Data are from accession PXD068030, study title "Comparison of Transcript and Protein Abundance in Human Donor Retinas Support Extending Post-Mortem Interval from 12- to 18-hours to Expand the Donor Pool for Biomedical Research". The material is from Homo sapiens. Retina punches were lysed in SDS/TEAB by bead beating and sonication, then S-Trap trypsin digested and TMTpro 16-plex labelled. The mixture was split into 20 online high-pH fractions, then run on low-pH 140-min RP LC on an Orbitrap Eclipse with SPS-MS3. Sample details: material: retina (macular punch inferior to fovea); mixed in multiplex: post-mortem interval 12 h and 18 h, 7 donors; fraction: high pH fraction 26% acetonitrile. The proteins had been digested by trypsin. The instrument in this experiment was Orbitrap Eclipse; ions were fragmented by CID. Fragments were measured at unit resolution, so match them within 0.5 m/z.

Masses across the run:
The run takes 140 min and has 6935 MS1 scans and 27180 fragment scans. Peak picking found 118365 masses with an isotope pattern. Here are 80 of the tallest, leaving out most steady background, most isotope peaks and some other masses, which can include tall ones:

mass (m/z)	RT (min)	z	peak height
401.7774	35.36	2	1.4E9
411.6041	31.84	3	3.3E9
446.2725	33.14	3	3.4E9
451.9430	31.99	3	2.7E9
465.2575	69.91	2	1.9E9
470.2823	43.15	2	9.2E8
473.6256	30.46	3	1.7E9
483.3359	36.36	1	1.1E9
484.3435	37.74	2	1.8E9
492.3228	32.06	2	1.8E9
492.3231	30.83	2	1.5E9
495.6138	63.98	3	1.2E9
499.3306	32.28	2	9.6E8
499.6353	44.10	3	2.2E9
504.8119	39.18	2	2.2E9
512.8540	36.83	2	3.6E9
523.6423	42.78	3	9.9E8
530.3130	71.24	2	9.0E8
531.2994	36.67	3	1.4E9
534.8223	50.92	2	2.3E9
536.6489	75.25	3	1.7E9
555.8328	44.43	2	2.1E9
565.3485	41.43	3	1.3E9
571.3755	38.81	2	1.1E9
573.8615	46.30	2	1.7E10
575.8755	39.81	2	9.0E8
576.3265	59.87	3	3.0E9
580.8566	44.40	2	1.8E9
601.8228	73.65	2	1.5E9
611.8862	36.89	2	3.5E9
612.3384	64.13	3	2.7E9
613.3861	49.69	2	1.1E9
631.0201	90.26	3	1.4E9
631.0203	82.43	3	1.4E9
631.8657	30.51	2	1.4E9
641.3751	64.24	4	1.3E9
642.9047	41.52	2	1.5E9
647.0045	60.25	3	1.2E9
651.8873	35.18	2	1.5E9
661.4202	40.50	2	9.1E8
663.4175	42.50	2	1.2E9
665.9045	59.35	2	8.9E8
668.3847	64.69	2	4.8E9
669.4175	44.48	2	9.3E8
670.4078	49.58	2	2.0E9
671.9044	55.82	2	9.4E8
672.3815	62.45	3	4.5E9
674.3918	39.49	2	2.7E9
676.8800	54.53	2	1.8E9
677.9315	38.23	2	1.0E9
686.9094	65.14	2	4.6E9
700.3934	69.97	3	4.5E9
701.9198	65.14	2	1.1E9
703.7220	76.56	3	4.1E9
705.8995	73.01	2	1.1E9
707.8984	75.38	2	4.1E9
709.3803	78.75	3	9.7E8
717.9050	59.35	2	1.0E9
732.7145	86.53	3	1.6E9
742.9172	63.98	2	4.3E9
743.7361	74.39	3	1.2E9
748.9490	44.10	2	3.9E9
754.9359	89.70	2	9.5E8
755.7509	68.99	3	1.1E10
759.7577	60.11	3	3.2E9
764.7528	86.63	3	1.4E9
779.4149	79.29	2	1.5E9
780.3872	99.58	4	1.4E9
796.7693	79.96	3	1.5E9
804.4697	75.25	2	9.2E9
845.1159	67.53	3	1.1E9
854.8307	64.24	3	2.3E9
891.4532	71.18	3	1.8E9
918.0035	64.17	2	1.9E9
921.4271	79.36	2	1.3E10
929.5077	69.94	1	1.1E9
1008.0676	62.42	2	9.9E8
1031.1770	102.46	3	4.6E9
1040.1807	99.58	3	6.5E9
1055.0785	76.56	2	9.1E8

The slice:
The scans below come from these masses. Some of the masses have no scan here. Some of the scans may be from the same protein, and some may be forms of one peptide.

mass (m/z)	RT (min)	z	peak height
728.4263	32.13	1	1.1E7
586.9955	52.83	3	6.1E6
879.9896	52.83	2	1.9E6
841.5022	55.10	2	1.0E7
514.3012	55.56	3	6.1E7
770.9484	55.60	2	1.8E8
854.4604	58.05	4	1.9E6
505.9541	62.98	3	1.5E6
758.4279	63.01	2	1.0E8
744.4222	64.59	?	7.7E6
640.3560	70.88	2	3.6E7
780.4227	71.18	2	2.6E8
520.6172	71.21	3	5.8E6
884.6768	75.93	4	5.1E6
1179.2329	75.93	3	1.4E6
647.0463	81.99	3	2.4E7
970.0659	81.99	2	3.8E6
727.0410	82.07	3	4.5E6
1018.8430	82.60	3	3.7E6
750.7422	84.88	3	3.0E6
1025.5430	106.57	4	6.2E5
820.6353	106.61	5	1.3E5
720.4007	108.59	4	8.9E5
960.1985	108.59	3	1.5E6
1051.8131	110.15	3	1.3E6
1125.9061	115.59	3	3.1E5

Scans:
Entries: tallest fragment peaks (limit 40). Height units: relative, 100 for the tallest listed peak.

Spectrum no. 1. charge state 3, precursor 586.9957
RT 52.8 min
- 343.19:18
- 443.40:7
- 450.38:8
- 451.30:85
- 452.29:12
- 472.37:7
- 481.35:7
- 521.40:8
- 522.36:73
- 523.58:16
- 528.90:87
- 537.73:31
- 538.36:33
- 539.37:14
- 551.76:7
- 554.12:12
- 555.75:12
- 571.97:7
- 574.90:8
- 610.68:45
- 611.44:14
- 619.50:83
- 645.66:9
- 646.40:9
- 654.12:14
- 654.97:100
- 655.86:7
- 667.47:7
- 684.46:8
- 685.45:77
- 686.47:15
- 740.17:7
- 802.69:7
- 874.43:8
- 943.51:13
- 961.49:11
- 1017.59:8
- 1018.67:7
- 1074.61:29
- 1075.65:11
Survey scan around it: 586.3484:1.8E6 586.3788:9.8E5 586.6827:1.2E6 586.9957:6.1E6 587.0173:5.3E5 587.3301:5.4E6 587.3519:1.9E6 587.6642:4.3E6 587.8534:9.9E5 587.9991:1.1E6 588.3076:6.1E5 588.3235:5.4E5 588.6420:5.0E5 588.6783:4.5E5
Annotated peaks: 451.30 = y1 +K(+304.21); 522.36 = y2 +A; 685.45 = y3 +Y; 343.19 = b3 +ITQ; 874.43 = b7; 961.49 = b8 +S; 481.35 = b8^2; 1074.61 = b9 +I; 537.73 = b9^2; 619.50 = b10^2 +Y; 654.97 = b11^2 +A; 667.47 = y3-H2O; 571.97 = y7-H2O^2; 943.51 = b8-H2O; 472.37 = b8-H2O^2; 528.90 = b9-H2O^2; 452.29 = y1+i; 686.47 = y3+i; 1075.65 = b9+i
Candidate sequences:
1) ITQQQFQSIYAK(+304.21)	almost certain

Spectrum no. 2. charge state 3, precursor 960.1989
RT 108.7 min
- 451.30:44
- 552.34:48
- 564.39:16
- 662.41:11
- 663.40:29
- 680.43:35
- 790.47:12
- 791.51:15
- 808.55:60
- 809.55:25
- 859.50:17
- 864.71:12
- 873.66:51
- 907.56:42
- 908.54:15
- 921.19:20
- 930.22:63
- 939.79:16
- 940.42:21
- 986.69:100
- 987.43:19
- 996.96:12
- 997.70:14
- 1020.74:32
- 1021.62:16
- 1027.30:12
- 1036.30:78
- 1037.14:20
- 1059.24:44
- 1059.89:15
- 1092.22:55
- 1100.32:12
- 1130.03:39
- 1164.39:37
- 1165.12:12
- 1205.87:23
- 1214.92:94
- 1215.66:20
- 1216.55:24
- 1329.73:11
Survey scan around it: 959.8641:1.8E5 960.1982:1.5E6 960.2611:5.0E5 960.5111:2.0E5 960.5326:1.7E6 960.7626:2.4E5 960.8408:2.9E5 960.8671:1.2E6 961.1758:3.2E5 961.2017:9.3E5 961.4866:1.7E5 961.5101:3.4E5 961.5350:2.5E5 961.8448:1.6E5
Annotated peaks: 451.30 = y1 +K(+304.21); 552.34 = y2 +T; 680.43 = y3 +Q; 808.55 = y4 +Q; 907.56 = y5 +V; 1020.74 = y6 +L; 859.50 = b5; 1216.55 = b8 +TR(+0.98)V; 1329.73 = b9 +L; 873.66 = b13^2; 930.22 = b14^2 +L; 986.69 = b15^2 +L; 1036.30 = b16^2 +V; 1100.32 = b17^2 +Q; 1164.39 = b18^2 +Q; 1214.92 = b19^2 +T; 662.41 = y3-H2O; 790.47 = y4-H2O; 791.51 = y4-NH3; 921.19 = b14-H2O^2; 1027.30 = b16-H2O^2; 1205.87 = b19-H2O^2; 663.40 = b3 or y3-NH3; 809.55 = y4+i; 908.54 = y5+i; 1021.62 = y6+i
Candidate sequences:
1) (+304.21)-WGDPVTR(+0.98)VLDDGELLVQQTK(+304.21)	highly likely

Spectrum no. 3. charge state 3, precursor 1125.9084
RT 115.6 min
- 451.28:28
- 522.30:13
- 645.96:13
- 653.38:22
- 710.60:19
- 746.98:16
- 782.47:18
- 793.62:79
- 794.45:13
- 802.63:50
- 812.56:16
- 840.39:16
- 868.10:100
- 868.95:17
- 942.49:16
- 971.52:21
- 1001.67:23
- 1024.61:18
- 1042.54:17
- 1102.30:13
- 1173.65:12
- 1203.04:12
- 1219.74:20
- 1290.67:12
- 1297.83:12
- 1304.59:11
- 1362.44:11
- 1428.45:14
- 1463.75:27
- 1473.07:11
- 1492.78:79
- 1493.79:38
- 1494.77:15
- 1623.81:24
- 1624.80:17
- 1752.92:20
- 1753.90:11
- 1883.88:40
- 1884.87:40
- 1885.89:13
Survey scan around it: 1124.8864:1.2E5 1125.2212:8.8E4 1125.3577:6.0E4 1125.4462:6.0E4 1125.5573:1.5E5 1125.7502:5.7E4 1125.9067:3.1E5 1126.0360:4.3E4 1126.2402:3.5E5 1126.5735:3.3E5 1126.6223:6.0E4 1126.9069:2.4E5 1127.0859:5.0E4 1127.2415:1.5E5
Annotated peaks: 451.28 = y1 +K(+304.21); 522.30 = y2 +A; 653.38 = y3 +M; 782.47 = y4 +E; 1024.61 = y6 +EL; 1492.78 = y10; 746.98 = y10^2; 1623.81 = y11 +M; 812.56 = y11^2; 1001.67 = b6; 1219.74 = b8 +SM; 1290.67 = b9 +A; 645.96 = b9^2; 710.60 = b10^2 +E; 1752.92 = b13 +TTM; 1883.88 = b14 +M; 942.49 = b14^2; 1297.83 = b20^2; 1362.44 = b21^2 +E; 802.63 = b12-H2O^2; 868.10 = b13-H2O^2; 1493.79 = y10+i; 1624.80 = y11+i; 1753.90 = b13+i; 1884.87 = b14+i
Candidate sequences:
1) (+304.21)-NQLDIISMAETTMMPEEIELEMAK(+304.21)	highly likely

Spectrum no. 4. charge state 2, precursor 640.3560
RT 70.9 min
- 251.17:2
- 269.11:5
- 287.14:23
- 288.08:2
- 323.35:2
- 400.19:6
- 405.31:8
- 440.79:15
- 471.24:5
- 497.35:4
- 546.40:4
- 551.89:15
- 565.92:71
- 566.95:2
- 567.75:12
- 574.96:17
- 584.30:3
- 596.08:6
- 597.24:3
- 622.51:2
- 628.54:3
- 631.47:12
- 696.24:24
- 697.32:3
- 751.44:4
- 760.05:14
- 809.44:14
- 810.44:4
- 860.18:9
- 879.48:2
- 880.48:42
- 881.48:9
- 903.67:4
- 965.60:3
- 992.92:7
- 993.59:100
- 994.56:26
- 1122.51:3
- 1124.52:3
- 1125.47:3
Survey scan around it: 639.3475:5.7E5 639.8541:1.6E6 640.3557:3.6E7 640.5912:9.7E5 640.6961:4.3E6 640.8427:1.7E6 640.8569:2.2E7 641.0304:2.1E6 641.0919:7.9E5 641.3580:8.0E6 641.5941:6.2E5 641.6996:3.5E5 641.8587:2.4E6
Annotated peaks: 287.14 = y2 +HM; 400.19 = y3 +L; 471.24 = y4 +A; 584.30 = y5 +I; 696.24 = b3 +(+304.21)-EYV; 809.44 = b4 +I; 880.48 = b5 +A; 993.59 = b6 +L; 565.92 = b7^2 +H; 269.11 = y2-H2O; 965.60 = a6; 631.47 = p-H2O^2; 697.32 = b3+i; 810.44 = b4+i; 881.48 = b5+i; 994.56 = b6+i
Candidate sequences:
1) (+304.21)-EYVIALHM	almost certain

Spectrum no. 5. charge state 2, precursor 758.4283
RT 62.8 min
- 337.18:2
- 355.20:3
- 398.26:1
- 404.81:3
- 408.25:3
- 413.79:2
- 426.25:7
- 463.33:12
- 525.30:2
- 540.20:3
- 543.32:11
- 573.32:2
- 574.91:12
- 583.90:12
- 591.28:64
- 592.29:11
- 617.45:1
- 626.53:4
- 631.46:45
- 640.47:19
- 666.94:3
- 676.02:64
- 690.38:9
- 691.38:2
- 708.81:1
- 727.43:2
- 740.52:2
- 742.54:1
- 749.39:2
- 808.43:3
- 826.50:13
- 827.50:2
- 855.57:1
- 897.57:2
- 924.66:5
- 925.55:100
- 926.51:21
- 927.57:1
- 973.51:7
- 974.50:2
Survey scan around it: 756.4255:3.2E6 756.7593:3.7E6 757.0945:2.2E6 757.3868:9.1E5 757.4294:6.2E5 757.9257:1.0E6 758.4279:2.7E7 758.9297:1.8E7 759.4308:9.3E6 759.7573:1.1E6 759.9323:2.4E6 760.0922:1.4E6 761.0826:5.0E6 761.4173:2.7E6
Annotated peaks: 591.28 = y6; 690.38 = y7 +V; 973.51 = y10 +PSV; 543.32 = b2 +(+304.21)-TH; 640.47 = b3 +P; 727.43 = b4 +S; 826.50 = b5 +V; 925.55 = b6 +V; 463.33 = b6^2; 583.90 = b9^2 +PGS; 676.02 = b11^2 +IA; 573.32 = y6-H2O; 525.30 = b2-H2O; 808.43 = b5-H2O; 574.91 = b9-H2O^2; 631.46 = b10-H2O^2; 897.57 = a6; 592.29 = y6+i; 691.38 = y7+i; 827.50 = b5+i; 926.51 = b6+i; 974.50 = y10+i
Candidate sequences:
1) (+304.21)-THPSVVPGSIAF	almost certain

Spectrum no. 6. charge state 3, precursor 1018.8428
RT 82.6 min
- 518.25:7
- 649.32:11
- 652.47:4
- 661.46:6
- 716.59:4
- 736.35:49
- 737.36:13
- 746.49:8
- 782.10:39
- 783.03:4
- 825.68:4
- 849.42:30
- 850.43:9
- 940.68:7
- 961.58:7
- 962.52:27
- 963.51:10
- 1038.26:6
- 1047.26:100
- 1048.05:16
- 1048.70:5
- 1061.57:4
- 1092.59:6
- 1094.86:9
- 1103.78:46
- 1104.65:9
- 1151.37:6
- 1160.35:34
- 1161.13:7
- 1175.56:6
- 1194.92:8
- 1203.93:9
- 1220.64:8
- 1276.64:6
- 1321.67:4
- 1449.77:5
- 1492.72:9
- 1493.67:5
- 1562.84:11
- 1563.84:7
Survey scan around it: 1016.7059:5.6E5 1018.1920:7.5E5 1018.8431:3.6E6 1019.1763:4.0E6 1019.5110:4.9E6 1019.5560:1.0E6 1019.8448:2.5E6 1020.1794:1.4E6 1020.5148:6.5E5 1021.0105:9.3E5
Annotated peaks: 518.25 = y4; 649.32 = y5 +M; 736.35 = y6 +S; 849.42 = y7 +L; 962.52 = y8 +I; 1061.57 = y9 +V; 1175.56 = y10 +N; 1276.64 = y11 +T; 1492.72 = y13 +SE; 746.49 = b4; 961.58 = b6 +SQ; 1092.59 = b7 +M; 1220.64 = b8 +Q; 1321.67 = b9 +T; 1449.77 = b10 +Q; 1562.84 = b11 +I; 782.10 = b11^2; 825.68 = b12^2 +S; 940.68 = b14^2 +ET; 1047.26 = b16^2 +NV; 1103.78 = b17^2 +I; 1160.35 = b18^2 +L; 1203.93 = b19^2 +S; 1094.86 = b17-H2O^2; 1151.37 = b18-H2O^2; 737.36 = y6+i; 850.43 = y7+i; 963.51 = y8+i; 1493.67 = y13+i; 1563.84 = b11+i
Candidate sequences:
1) (+304.21)-QAELSQMQTQISETNVILSMDNNR	almost certain

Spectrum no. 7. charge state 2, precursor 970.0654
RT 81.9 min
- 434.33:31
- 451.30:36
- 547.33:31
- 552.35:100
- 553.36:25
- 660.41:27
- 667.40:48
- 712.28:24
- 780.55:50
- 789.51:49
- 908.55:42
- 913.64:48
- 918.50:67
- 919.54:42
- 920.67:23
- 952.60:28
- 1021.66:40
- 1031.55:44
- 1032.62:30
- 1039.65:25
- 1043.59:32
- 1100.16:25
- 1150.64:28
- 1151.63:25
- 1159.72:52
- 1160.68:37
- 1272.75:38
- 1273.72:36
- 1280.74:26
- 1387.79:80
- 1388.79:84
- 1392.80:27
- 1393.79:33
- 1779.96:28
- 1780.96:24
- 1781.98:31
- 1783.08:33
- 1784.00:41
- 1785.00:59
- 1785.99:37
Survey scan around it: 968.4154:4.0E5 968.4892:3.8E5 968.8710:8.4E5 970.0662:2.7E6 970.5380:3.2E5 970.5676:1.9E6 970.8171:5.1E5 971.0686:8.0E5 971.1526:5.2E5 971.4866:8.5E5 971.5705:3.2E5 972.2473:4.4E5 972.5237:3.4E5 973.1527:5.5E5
Annotated peaks: 451.30 = y1 +K(+304.21); 552.35 = y2 +T; 667.40 = y3 +N(+0.98); 780.55 = y4 +L; 908.55 = y5 +Q; 1021.66 = y6 +L; 1150.64 = y7 +E; 1392.80 = y9 +LE; 434.33 = b1 +(+304.21)-E; 547.33 = b2 +I; 660.41 = b3 +L; 789.51 = b4 +E; 918.50 = b5 +E; 1031.55 = b6 +L; 1159.72 = b7 +Q; 1272.75 = b8 +L; 1387.79 = b9 +N(+0.98); 553.36 = y2+i; 919.54 = b5+i; 1032.62 = b6+i; 1151.63 = y7+i; 1160.68 = b7+i; 1273.72 = b8+i; 1388.79 = b9+i
Candidate sequences:
1) (+304.21)-EILEELQLN(+0.98)TK(+304.21)	almost certain

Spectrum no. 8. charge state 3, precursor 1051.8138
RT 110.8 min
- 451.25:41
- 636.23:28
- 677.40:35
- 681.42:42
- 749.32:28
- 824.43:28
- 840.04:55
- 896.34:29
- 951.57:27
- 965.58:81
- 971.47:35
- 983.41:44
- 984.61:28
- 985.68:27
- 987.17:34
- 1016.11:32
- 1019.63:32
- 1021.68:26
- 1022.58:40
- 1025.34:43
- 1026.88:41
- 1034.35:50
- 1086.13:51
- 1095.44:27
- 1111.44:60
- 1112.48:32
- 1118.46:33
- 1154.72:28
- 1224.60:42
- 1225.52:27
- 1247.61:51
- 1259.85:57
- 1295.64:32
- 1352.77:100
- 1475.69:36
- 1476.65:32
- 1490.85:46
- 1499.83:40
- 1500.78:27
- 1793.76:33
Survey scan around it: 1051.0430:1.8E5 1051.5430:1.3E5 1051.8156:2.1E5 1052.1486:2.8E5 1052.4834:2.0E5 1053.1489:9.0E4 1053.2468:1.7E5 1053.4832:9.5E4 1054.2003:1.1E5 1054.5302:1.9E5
Annotated peaks: 636.23 = y5; 749.32 = y6 +I; 896.34 = y7 +F; 983.41 = y8 +S; 1111.44 = y9 +Q; 1224.60 = y10 +L; 681.42 = y11^2 +H; 840.04 = y14^2 +AMD; 1793.76 = y15 +D; 677.40 = b3 +(+304.21)-EQD; 824.43 = b4 +F; 971.47 = b5 +F; 1118.46 = b6 +F; 1247.61 = b7 +E; 1475.69 = b9 +LD; 965.58 = b13^2; 1021.68 = b14^2 +L; 1086.13 = b15^2 +Q; 1259.85 = b18^2 +SFI; 1352.77 = b20^2 +AD; 1112.48 = y9+i; 1225.52 = y10+i
Candidate sequences:
1) (+304.21)-EQDFFFELDAMDHLQSFIADC(+57.02)DR	almost certain

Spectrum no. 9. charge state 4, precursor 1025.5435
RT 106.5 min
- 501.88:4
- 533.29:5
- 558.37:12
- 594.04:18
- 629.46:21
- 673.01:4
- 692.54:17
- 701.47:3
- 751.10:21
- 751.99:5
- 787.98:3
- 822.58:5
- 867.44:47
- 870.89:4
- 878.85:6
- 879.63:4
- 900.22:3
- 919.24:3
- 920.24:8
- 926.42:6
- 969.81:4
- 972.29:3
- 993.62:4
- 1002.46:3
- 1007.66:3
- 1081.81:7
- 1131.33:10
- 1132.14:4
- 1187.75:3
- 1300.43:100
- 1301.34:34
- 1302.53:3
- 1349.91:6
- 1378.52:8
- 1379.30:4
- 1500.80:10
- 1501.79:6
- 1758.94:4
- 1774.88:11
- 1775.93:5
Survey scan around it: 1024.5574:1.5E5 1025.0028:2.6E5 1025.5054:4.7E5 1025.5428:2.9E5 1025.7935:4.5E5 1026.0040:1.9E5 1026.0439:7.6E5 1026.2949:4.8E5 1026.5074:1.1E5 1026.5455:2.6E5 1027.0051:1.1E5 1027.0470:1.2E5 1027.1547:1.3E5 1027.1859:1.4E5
Annotated peaks: 1081.81 = y16^2; 1131.33 = y17^2 +V; 1187.75 = y18^2 +L; 1300.43 = y20^2 +PQ; 867.44 = y20^3; 1349.91 = y21^2 +V; 900.22 = y21^3; 1378.52 = y22^2 +G; 533.29 = b2 +(+304.21)-DL; 1002.46 = b6; 558.37 = b7^2 +L; 594.04 = b8^2 +A; 629.46 = b9^2 +A; 1500.80 = b12 +SGV; 751.10 = b12^2; 920.24 = b15^2 +PQL; 969.81 = b16^2 +V; 1774.88 = y30-H2O^2; 692.54 = b11-H2O^2; 1501.79 = b12+i
Candidate sequences:
1) (+304.21)-DLPEDQLAASGVPQLVEPVLWDYTADLDVHGK(+304.21)	highly likely

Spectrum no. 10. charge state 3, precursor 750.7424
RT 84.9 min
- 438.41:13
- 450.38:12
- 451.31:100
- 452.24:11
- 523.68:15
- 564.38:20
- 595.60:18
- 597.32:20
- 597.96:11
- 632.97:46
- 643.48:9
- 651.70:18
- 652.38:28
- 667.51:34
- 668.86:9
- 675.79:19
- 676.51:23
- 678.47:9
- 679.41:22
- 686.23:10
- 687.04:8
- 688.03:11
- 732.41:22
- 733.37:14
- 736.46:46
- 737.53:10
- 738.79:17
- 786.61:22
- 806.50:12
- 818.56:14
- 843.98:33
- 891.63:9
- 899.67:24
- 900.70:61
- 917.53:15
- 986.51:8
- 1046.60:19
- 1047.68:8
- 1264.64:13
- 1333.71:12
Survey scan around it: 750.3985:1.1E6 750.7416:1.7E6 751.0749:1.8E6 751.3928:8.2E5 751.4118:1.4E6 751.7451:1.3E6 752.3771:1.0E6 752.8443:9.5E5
Annotated peaks: 451.31 = y1 +K(+304.21); 564.38 = y2 +L; 679.41 = y3 +D; 736.46 = y4 +G; 450.38 = y5^2 +Y; 986.51 = y6 +S; 1333.71 = y9 +EFA; 667.51 = y9^2; 818.56 = b5; 917.53 = b6 +V; 1046.60 = b7 +E; 523.68 = b7^2; 597.32 = b8^2 +F; 1264.64 = b9 +A; 632.97 = b9^2; 676.51 = b10^2 +S; 843.98 = b13^2 +YGD; 900.70 = b14^2 +L; 891.63 = b14-H2O^2; 786.61 = b12^2 or y12-NH3^2; 452.24 = y1+i; 737.53 = y4+i; 1047.68 = b7+i
Candidate sequences:
1) (+304.21)-LN(+0.98)EGVVEFASYGDLK(+304.21)	highly likely

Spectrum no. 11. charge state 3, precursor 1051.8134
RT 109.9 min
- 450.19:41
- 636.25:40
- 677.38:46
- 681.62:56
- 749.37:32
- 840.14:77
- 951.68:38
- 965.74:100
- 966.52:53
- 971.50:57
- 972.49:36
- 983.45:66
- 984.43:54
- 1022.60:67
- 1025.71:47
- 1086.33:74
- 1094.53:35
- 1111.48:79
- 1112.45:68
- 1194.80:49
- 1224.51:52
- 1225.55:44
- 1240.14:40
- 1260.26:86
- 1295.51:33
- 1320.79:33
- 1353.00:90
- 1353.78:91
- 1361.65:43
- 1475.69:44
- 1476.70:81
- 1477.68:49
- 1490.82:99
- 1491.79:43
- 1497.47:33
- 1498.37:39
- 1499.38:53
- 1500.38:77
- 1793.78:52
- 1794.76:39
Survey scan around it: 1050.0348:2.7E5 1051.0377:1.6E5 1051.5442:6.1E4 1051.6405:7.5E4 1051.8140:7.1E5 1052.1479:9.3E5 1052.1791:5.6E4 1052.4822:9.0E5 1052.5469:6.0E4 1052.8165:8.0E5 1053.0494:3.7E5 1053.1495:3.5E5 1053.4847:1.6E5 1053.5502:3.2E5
The same precursor as scan 8. Shared peaks include that scan's y5, y6, y8, y9, y10, y11^2, y14^2 and y15.
Annotated peaks: 450.19 = y3 +C(+57.02)DR; 636.25 = y5 +AD; 749.37 = y6 +I; 983.45 = y8 +SF; 1111.48 = y9 +Q; 1224.51 = y10 +L; 1361.65 = y11 +H; 681.62 = y11^2; 1476.70 = y12 +D; 840.14 = y14^2 +AM; 1793.78 = y15 +D; 677.38 = b3 +(+304.21)-EQD; 971.50 = b5 +FF; 1475.69 = b9; 965.74 = b13^2; 1086.33 = b15^2 +LQ; 1295.51 = b19^2; 1353.00 = b20^2 +D; 972.49 = b5+i; 1112.45 = y9+i; 1225.55 = y10+i; 1477.68 = y12+i; 1794.76 = y15+i
Candidate sequences:
1) (+304.21)-EQDFFFELDAMDHLQSFIADC(+57.02)DR	almost certain

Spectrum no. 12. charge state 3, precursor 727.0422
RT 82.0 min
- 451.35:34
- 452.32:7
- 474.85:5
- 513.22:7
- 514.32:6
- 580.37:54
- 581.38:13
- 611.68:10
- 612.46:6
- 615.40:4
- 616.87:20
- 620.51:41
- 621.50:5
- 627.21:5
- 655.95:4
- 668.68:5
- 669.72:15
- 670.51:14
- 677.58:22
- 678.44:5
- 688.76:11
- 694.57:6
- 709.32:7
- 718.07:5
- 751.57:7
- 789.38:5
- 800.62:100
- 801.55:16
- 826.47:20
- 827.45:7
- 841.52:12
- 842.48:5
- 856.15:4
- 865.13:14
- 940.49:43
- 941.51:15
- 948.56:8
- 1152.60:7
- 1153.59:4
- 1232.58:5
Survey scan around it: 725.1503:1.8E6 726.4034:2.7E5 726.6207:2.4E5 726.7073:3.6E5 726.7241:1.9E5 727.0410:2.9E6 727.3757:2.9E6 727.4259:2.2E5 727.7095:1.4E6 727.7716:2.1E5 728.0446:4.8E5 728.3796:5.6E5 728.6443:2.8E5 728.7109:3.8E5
Annotated peaks: 451.35 = y1 +K(+304.21); 580.37 = y2 +E; 841.52 = y4 +NF; 620.51 = y7^2 +PDW; 677.58 = y8^2 +N; 826.47 = b4; 940.49 = b5 +N; 1152.60 = b7 +PD; 669.72 = b8^2 +W; 800.62 = b10^2 +NF; 615.40 = b3-H3PO4; 751.57 = b10-H3PO4^2; 865.13 = b11^2 or y11-H2O^2; 452.32 = y1+i; 581.38 = y2+i; 827.45 = b4+i; 941.51 = b5+i; 1153.59 = b7+i
Candidate sequences:
1) (+304.21)-QS(+79.97)IINPDWNFEK(+304.21)	highly likely

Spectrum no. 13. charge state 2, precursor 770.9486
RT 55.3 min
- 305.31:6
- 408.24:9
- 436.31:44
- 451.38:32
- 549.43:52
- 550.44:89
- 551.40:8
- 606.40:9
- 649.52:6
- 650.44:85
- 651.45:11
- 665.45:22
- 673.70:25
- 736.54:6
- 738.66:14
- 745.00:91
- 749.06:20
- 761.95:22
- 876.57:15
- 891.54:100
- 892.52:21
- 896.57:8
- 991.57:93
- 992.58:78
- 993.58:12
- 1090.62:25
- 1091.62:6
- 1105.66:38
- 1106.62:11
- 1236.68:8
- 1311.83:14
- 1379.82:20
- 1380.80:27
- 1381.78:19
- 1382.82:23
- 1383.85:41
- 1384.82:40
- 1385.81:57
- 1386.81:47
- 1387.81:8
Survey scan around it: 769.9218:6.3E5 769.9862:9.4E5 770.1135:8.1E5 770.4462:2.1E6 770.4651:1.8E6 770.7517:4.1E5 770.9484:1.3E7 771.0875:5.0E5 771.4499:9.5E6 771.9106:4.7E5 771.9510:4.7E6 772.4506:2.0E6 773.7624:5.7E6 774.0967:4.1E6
Annotated peaks: 451.38 = y1 +K(+304.21); 550.44 = y2 +V; 665.45 = y3 +D; 891.54 = y5 +PE; 992.58 = y6 +T; 1105.66 = y7 +I; 436.31 = b1 +(+304.21)-M; 549.43 = b2 +I; 650.44 = b3 +T; 876.57 = b5 +PE; 991.57 = b6 +D; 1090.62 = b7 +V; 408.24 = a1; 761.95 = p-H2O^2; 551.40 = y2+i; 651.45 = b3+i; 892.52 = y5+i; 993.58 = y6+i; 1091.62 = b7+i; 1106.62 = y7+i
Candidate sequences:
1) (+304.21)-MITPEDVK(+304.21)	almost certain

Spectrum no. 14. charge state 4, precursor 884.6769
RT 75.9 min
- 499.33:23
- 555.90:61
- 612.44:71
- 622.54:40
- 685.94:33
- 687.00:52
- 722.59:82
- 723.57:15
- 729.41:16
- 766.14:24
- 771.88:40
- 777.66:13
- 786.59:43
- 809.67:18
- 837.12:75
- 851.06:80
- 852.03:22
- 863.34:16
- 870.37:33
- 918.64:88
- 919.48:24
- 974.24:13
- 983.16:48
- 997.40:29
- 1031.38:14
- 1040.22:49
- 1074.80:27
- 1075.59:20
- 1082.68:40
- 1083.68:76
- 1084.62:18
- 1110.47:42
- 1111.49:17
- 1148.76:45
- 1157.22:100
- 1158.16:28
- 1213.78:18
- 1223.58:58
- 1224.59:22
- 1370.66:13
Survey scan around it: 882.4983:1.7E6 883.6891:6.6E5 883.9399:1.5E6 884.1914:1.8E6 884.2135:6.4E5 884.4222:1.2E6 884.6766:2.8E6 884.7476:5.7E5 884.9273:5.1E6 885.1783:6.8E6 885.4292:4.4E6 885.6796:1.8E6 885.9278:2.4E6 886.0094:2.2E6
Annotated peaks: 622.54 = y7^2; 687.00 = y8^2 +E; 837.12 = y11^2 +TQA; 918.64 = y12^2 +Y; 1040.22 = y14^2 +NE; 1083.68 = y15^2 +S; 1157.22 = y16^2 +F; 771.88 = y16^3; 1213.78 = y17^2 +I; 809.67 = y17^3; 997.40 = b6; 499.33 = b6^2; 1110.47 = b7 +L; 1223.58 = b8 +I; 1370.66 = b9 +F; 729.41 = b10^2 +S; 851.06 = b12^2 +NE; 1082.68 = b16^2; 1074.80 = y15-H2O^2; 722.59 = y9^2 or y15^3; 786.59 = y10^2 or b11^2; 974.24 = y13-H2O^2 or b14-H2O^2; 983.16 = y13^2 or b14^2; 1111.49 = b7+i; 1224.59 = b8+i
Candidate sequences:
1) (+304.21)-C(+57.02)AGC(+57.02)DELIFSNEYTQAENQNWHLK(+304.21)	almost certain

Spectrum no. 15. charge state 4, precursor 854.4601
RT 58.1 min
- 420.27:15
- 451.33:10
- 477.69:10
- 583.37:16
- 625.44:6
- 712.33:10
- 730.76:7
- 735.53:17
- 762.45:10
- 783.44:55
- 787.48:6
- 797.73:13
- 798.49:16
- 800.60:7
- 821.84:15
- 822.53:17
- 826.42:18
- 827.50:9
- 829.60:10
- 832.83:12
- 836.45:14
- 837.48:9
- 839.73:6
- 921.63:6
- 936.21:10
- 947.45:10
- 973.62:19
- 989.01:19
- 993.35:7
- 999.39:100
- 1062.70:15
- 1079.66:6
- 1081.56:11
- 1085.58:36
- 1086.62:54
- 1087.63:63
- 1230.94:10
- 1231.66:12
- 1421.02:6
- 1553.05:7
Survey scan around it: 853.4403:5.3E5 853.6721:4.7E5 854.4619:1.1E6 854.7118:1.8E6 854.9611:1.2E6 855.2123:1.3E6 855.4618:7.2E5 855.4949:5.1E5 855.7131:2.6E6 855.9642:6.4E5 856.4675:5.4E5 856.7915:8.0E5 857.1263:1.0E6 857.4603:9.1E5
Annotated peaks: 451.33 = y1 +K(+304.21); 477.69 = y3^2 +AK(+304.21); 735.53 = y8^2; 921.63 = y11^2 +C(+57.02)PD; 999.39 = y21^3; 420.27 = b1 +(+304.21)-D; 730.76 = b10^2; 787.48 = b11^2 +I; 1230.94 = b19^2; 989.01 = b21^3 +AK(+304.21); 993.35 = y21-H2O^3; 973.62 = b14^2 or b6-H2O
Candidate sequences:
1) (+304.21)-DPVQC(+57.02)SRDVVIC(+57.02)PDASLEDAK(+304.21)K(+304.21)	highly likely

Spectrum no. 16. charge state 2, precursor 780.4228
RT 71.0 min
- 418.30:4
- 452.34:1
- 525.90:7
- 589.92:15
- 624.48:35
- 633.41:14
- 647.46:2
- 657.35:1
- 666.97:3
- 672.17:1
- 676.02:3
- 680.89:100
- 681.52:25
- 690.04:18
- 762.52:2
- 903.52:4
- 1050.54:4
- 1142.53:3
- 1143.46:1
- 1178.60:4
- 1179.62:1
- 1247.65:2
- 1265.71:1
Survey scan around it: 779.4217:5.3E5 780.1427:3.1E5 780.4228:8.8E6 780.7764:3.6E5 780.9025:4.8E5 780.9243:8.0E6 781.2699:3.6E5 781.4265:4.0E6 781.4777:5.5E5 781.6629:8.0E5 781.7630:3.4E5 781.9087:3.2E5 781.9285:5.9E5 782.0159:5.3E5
Annotated peaks: 657.35 = y5; 1142.53 = y9; 418.30 = b1 +(+304.21)-I; 647.46 = b3 +TQ; 903.52 = b5 +QQ; 1050.54 = b6 +F; 1178.60 = b7 +Q; 1265.71 = b8 +S; 1247.65 = b8-H2O; 1143.46 = y9+i; 1179.62 = b7+i
Candidate sequences:
1) (+304.21)-ITQQQFQSIY	highly likely

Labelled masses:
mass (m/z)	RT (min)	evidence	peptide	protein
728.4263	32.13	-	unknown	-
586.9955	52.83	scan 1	ITQQQFQSIYAK(+304.21)	RCVRN
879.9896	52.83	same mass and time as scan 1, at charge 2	ITQQQFQSIYAK(+304.21)	RCVRN
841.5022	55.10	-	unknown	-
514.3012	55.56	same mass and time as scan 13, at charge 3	(+304.21)-MITPEDVK(+304.21)	RCVRN
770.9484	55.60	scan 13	(+304.21)-MITPEDVK(+304.21)	RCVRN
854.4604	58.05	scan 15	(+304.21)-DPVQC(+57.02)SRDVVIC(+57.02)PDASLEDAK(+304.21)K(+304.21)	PARK7
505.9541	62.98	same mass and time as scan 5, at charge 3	(+304.21)-THPSVVPGSIAF	NSF
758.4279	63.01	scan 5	(+304.21)-THPSVVPGSIAF	NSF
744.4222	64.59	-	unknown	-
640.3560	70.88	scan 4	(+304.21)-EYVIALHM	RCVRN
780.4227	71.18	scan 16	(+304.21)-ITQQQFQSIY	RCVRN
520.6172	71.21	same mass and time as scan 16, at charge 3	(+304.21)-ITQQQFQSIY	RCVRN
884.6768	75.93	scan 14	(+304.21)-C(+57.02)AGC(+57.02)DELIFSNEYTQAENQNWHLK(+304.21)	TES
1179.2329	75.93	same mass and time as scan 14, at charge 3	(+304.21)-C(+57.02)AGC(+57.02)DELIFSNEYTQAENQNWHLK(+304.21)	TES
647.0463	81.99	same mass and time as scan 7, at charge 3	(+304.21)-EILEELQLN(+0.98)TK(+304.21)	RCVRN
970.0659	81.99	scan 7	(+304.21)-EILEELQLN(+0.98)TK(+304.21)	RCVRN
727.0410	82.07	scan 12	(+304.21)-QS(+79.97)IINPDWNFEK(+304.21)	NSF
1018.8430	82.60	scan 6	(+304.21)-QAELSQMQTQISETNVILSMDNNR	KRT1 (or a close relative), a contaminant
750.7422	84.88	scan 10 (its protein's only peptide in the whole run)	(+304.21)-LN(+0.98)EGVVEFASYGDLK(+304.21)	SRSF5 (rests on one peptide)
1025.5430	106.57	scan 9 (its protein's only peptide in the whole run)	(+304.21)-DLPEDQLAASGVPQLVEPVLWDYTADLDVHGK(+304.21)	HEXD (rests on one peptide)
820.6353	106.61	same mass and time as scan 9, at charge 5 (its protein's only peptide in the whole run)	(+304.21)-DLPEDQLAASGVPQLVEPVLWDYTADLDVHGK(+304.21)	HEXD (rests on one peptide)
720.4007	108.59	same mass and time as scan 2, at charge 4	(+304.21)-WGDPVTR(+0.98)VLDDGELLVQQTK(+304.21)	NSF
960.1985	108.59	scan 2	(+304.21)-WGDPVTR(+0.98)VLDDGELLVQQTK(+304.21)	NSF
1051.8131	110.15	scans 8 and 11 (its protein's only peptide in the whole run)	(+304.21)-EQDFFFELDAMDHLQSFIADC(+57.02)DR	LUC7L2 (rests on one peptide)
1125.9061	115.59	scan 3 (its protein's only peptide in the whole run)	(+304.21)-NQLDIISMAETTMMPEEIELEMAK(+304.21)	BMERB1 (rests on one peptide)

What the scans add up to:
- Scans 1, 4, 7, 13 and 16: 5 peptides of Recoverin (RCVRN, P35243). These scans cover residues 12-22, 44-55, 85-92 and 132-139 of its 200 residues.
- Scans 2, 5 and 12: 3 peptides of Vesicle-fusing ATPase (NSF, P46459). These scans cover residues 51-62, 206-217 and 510-529 of its 744 residues.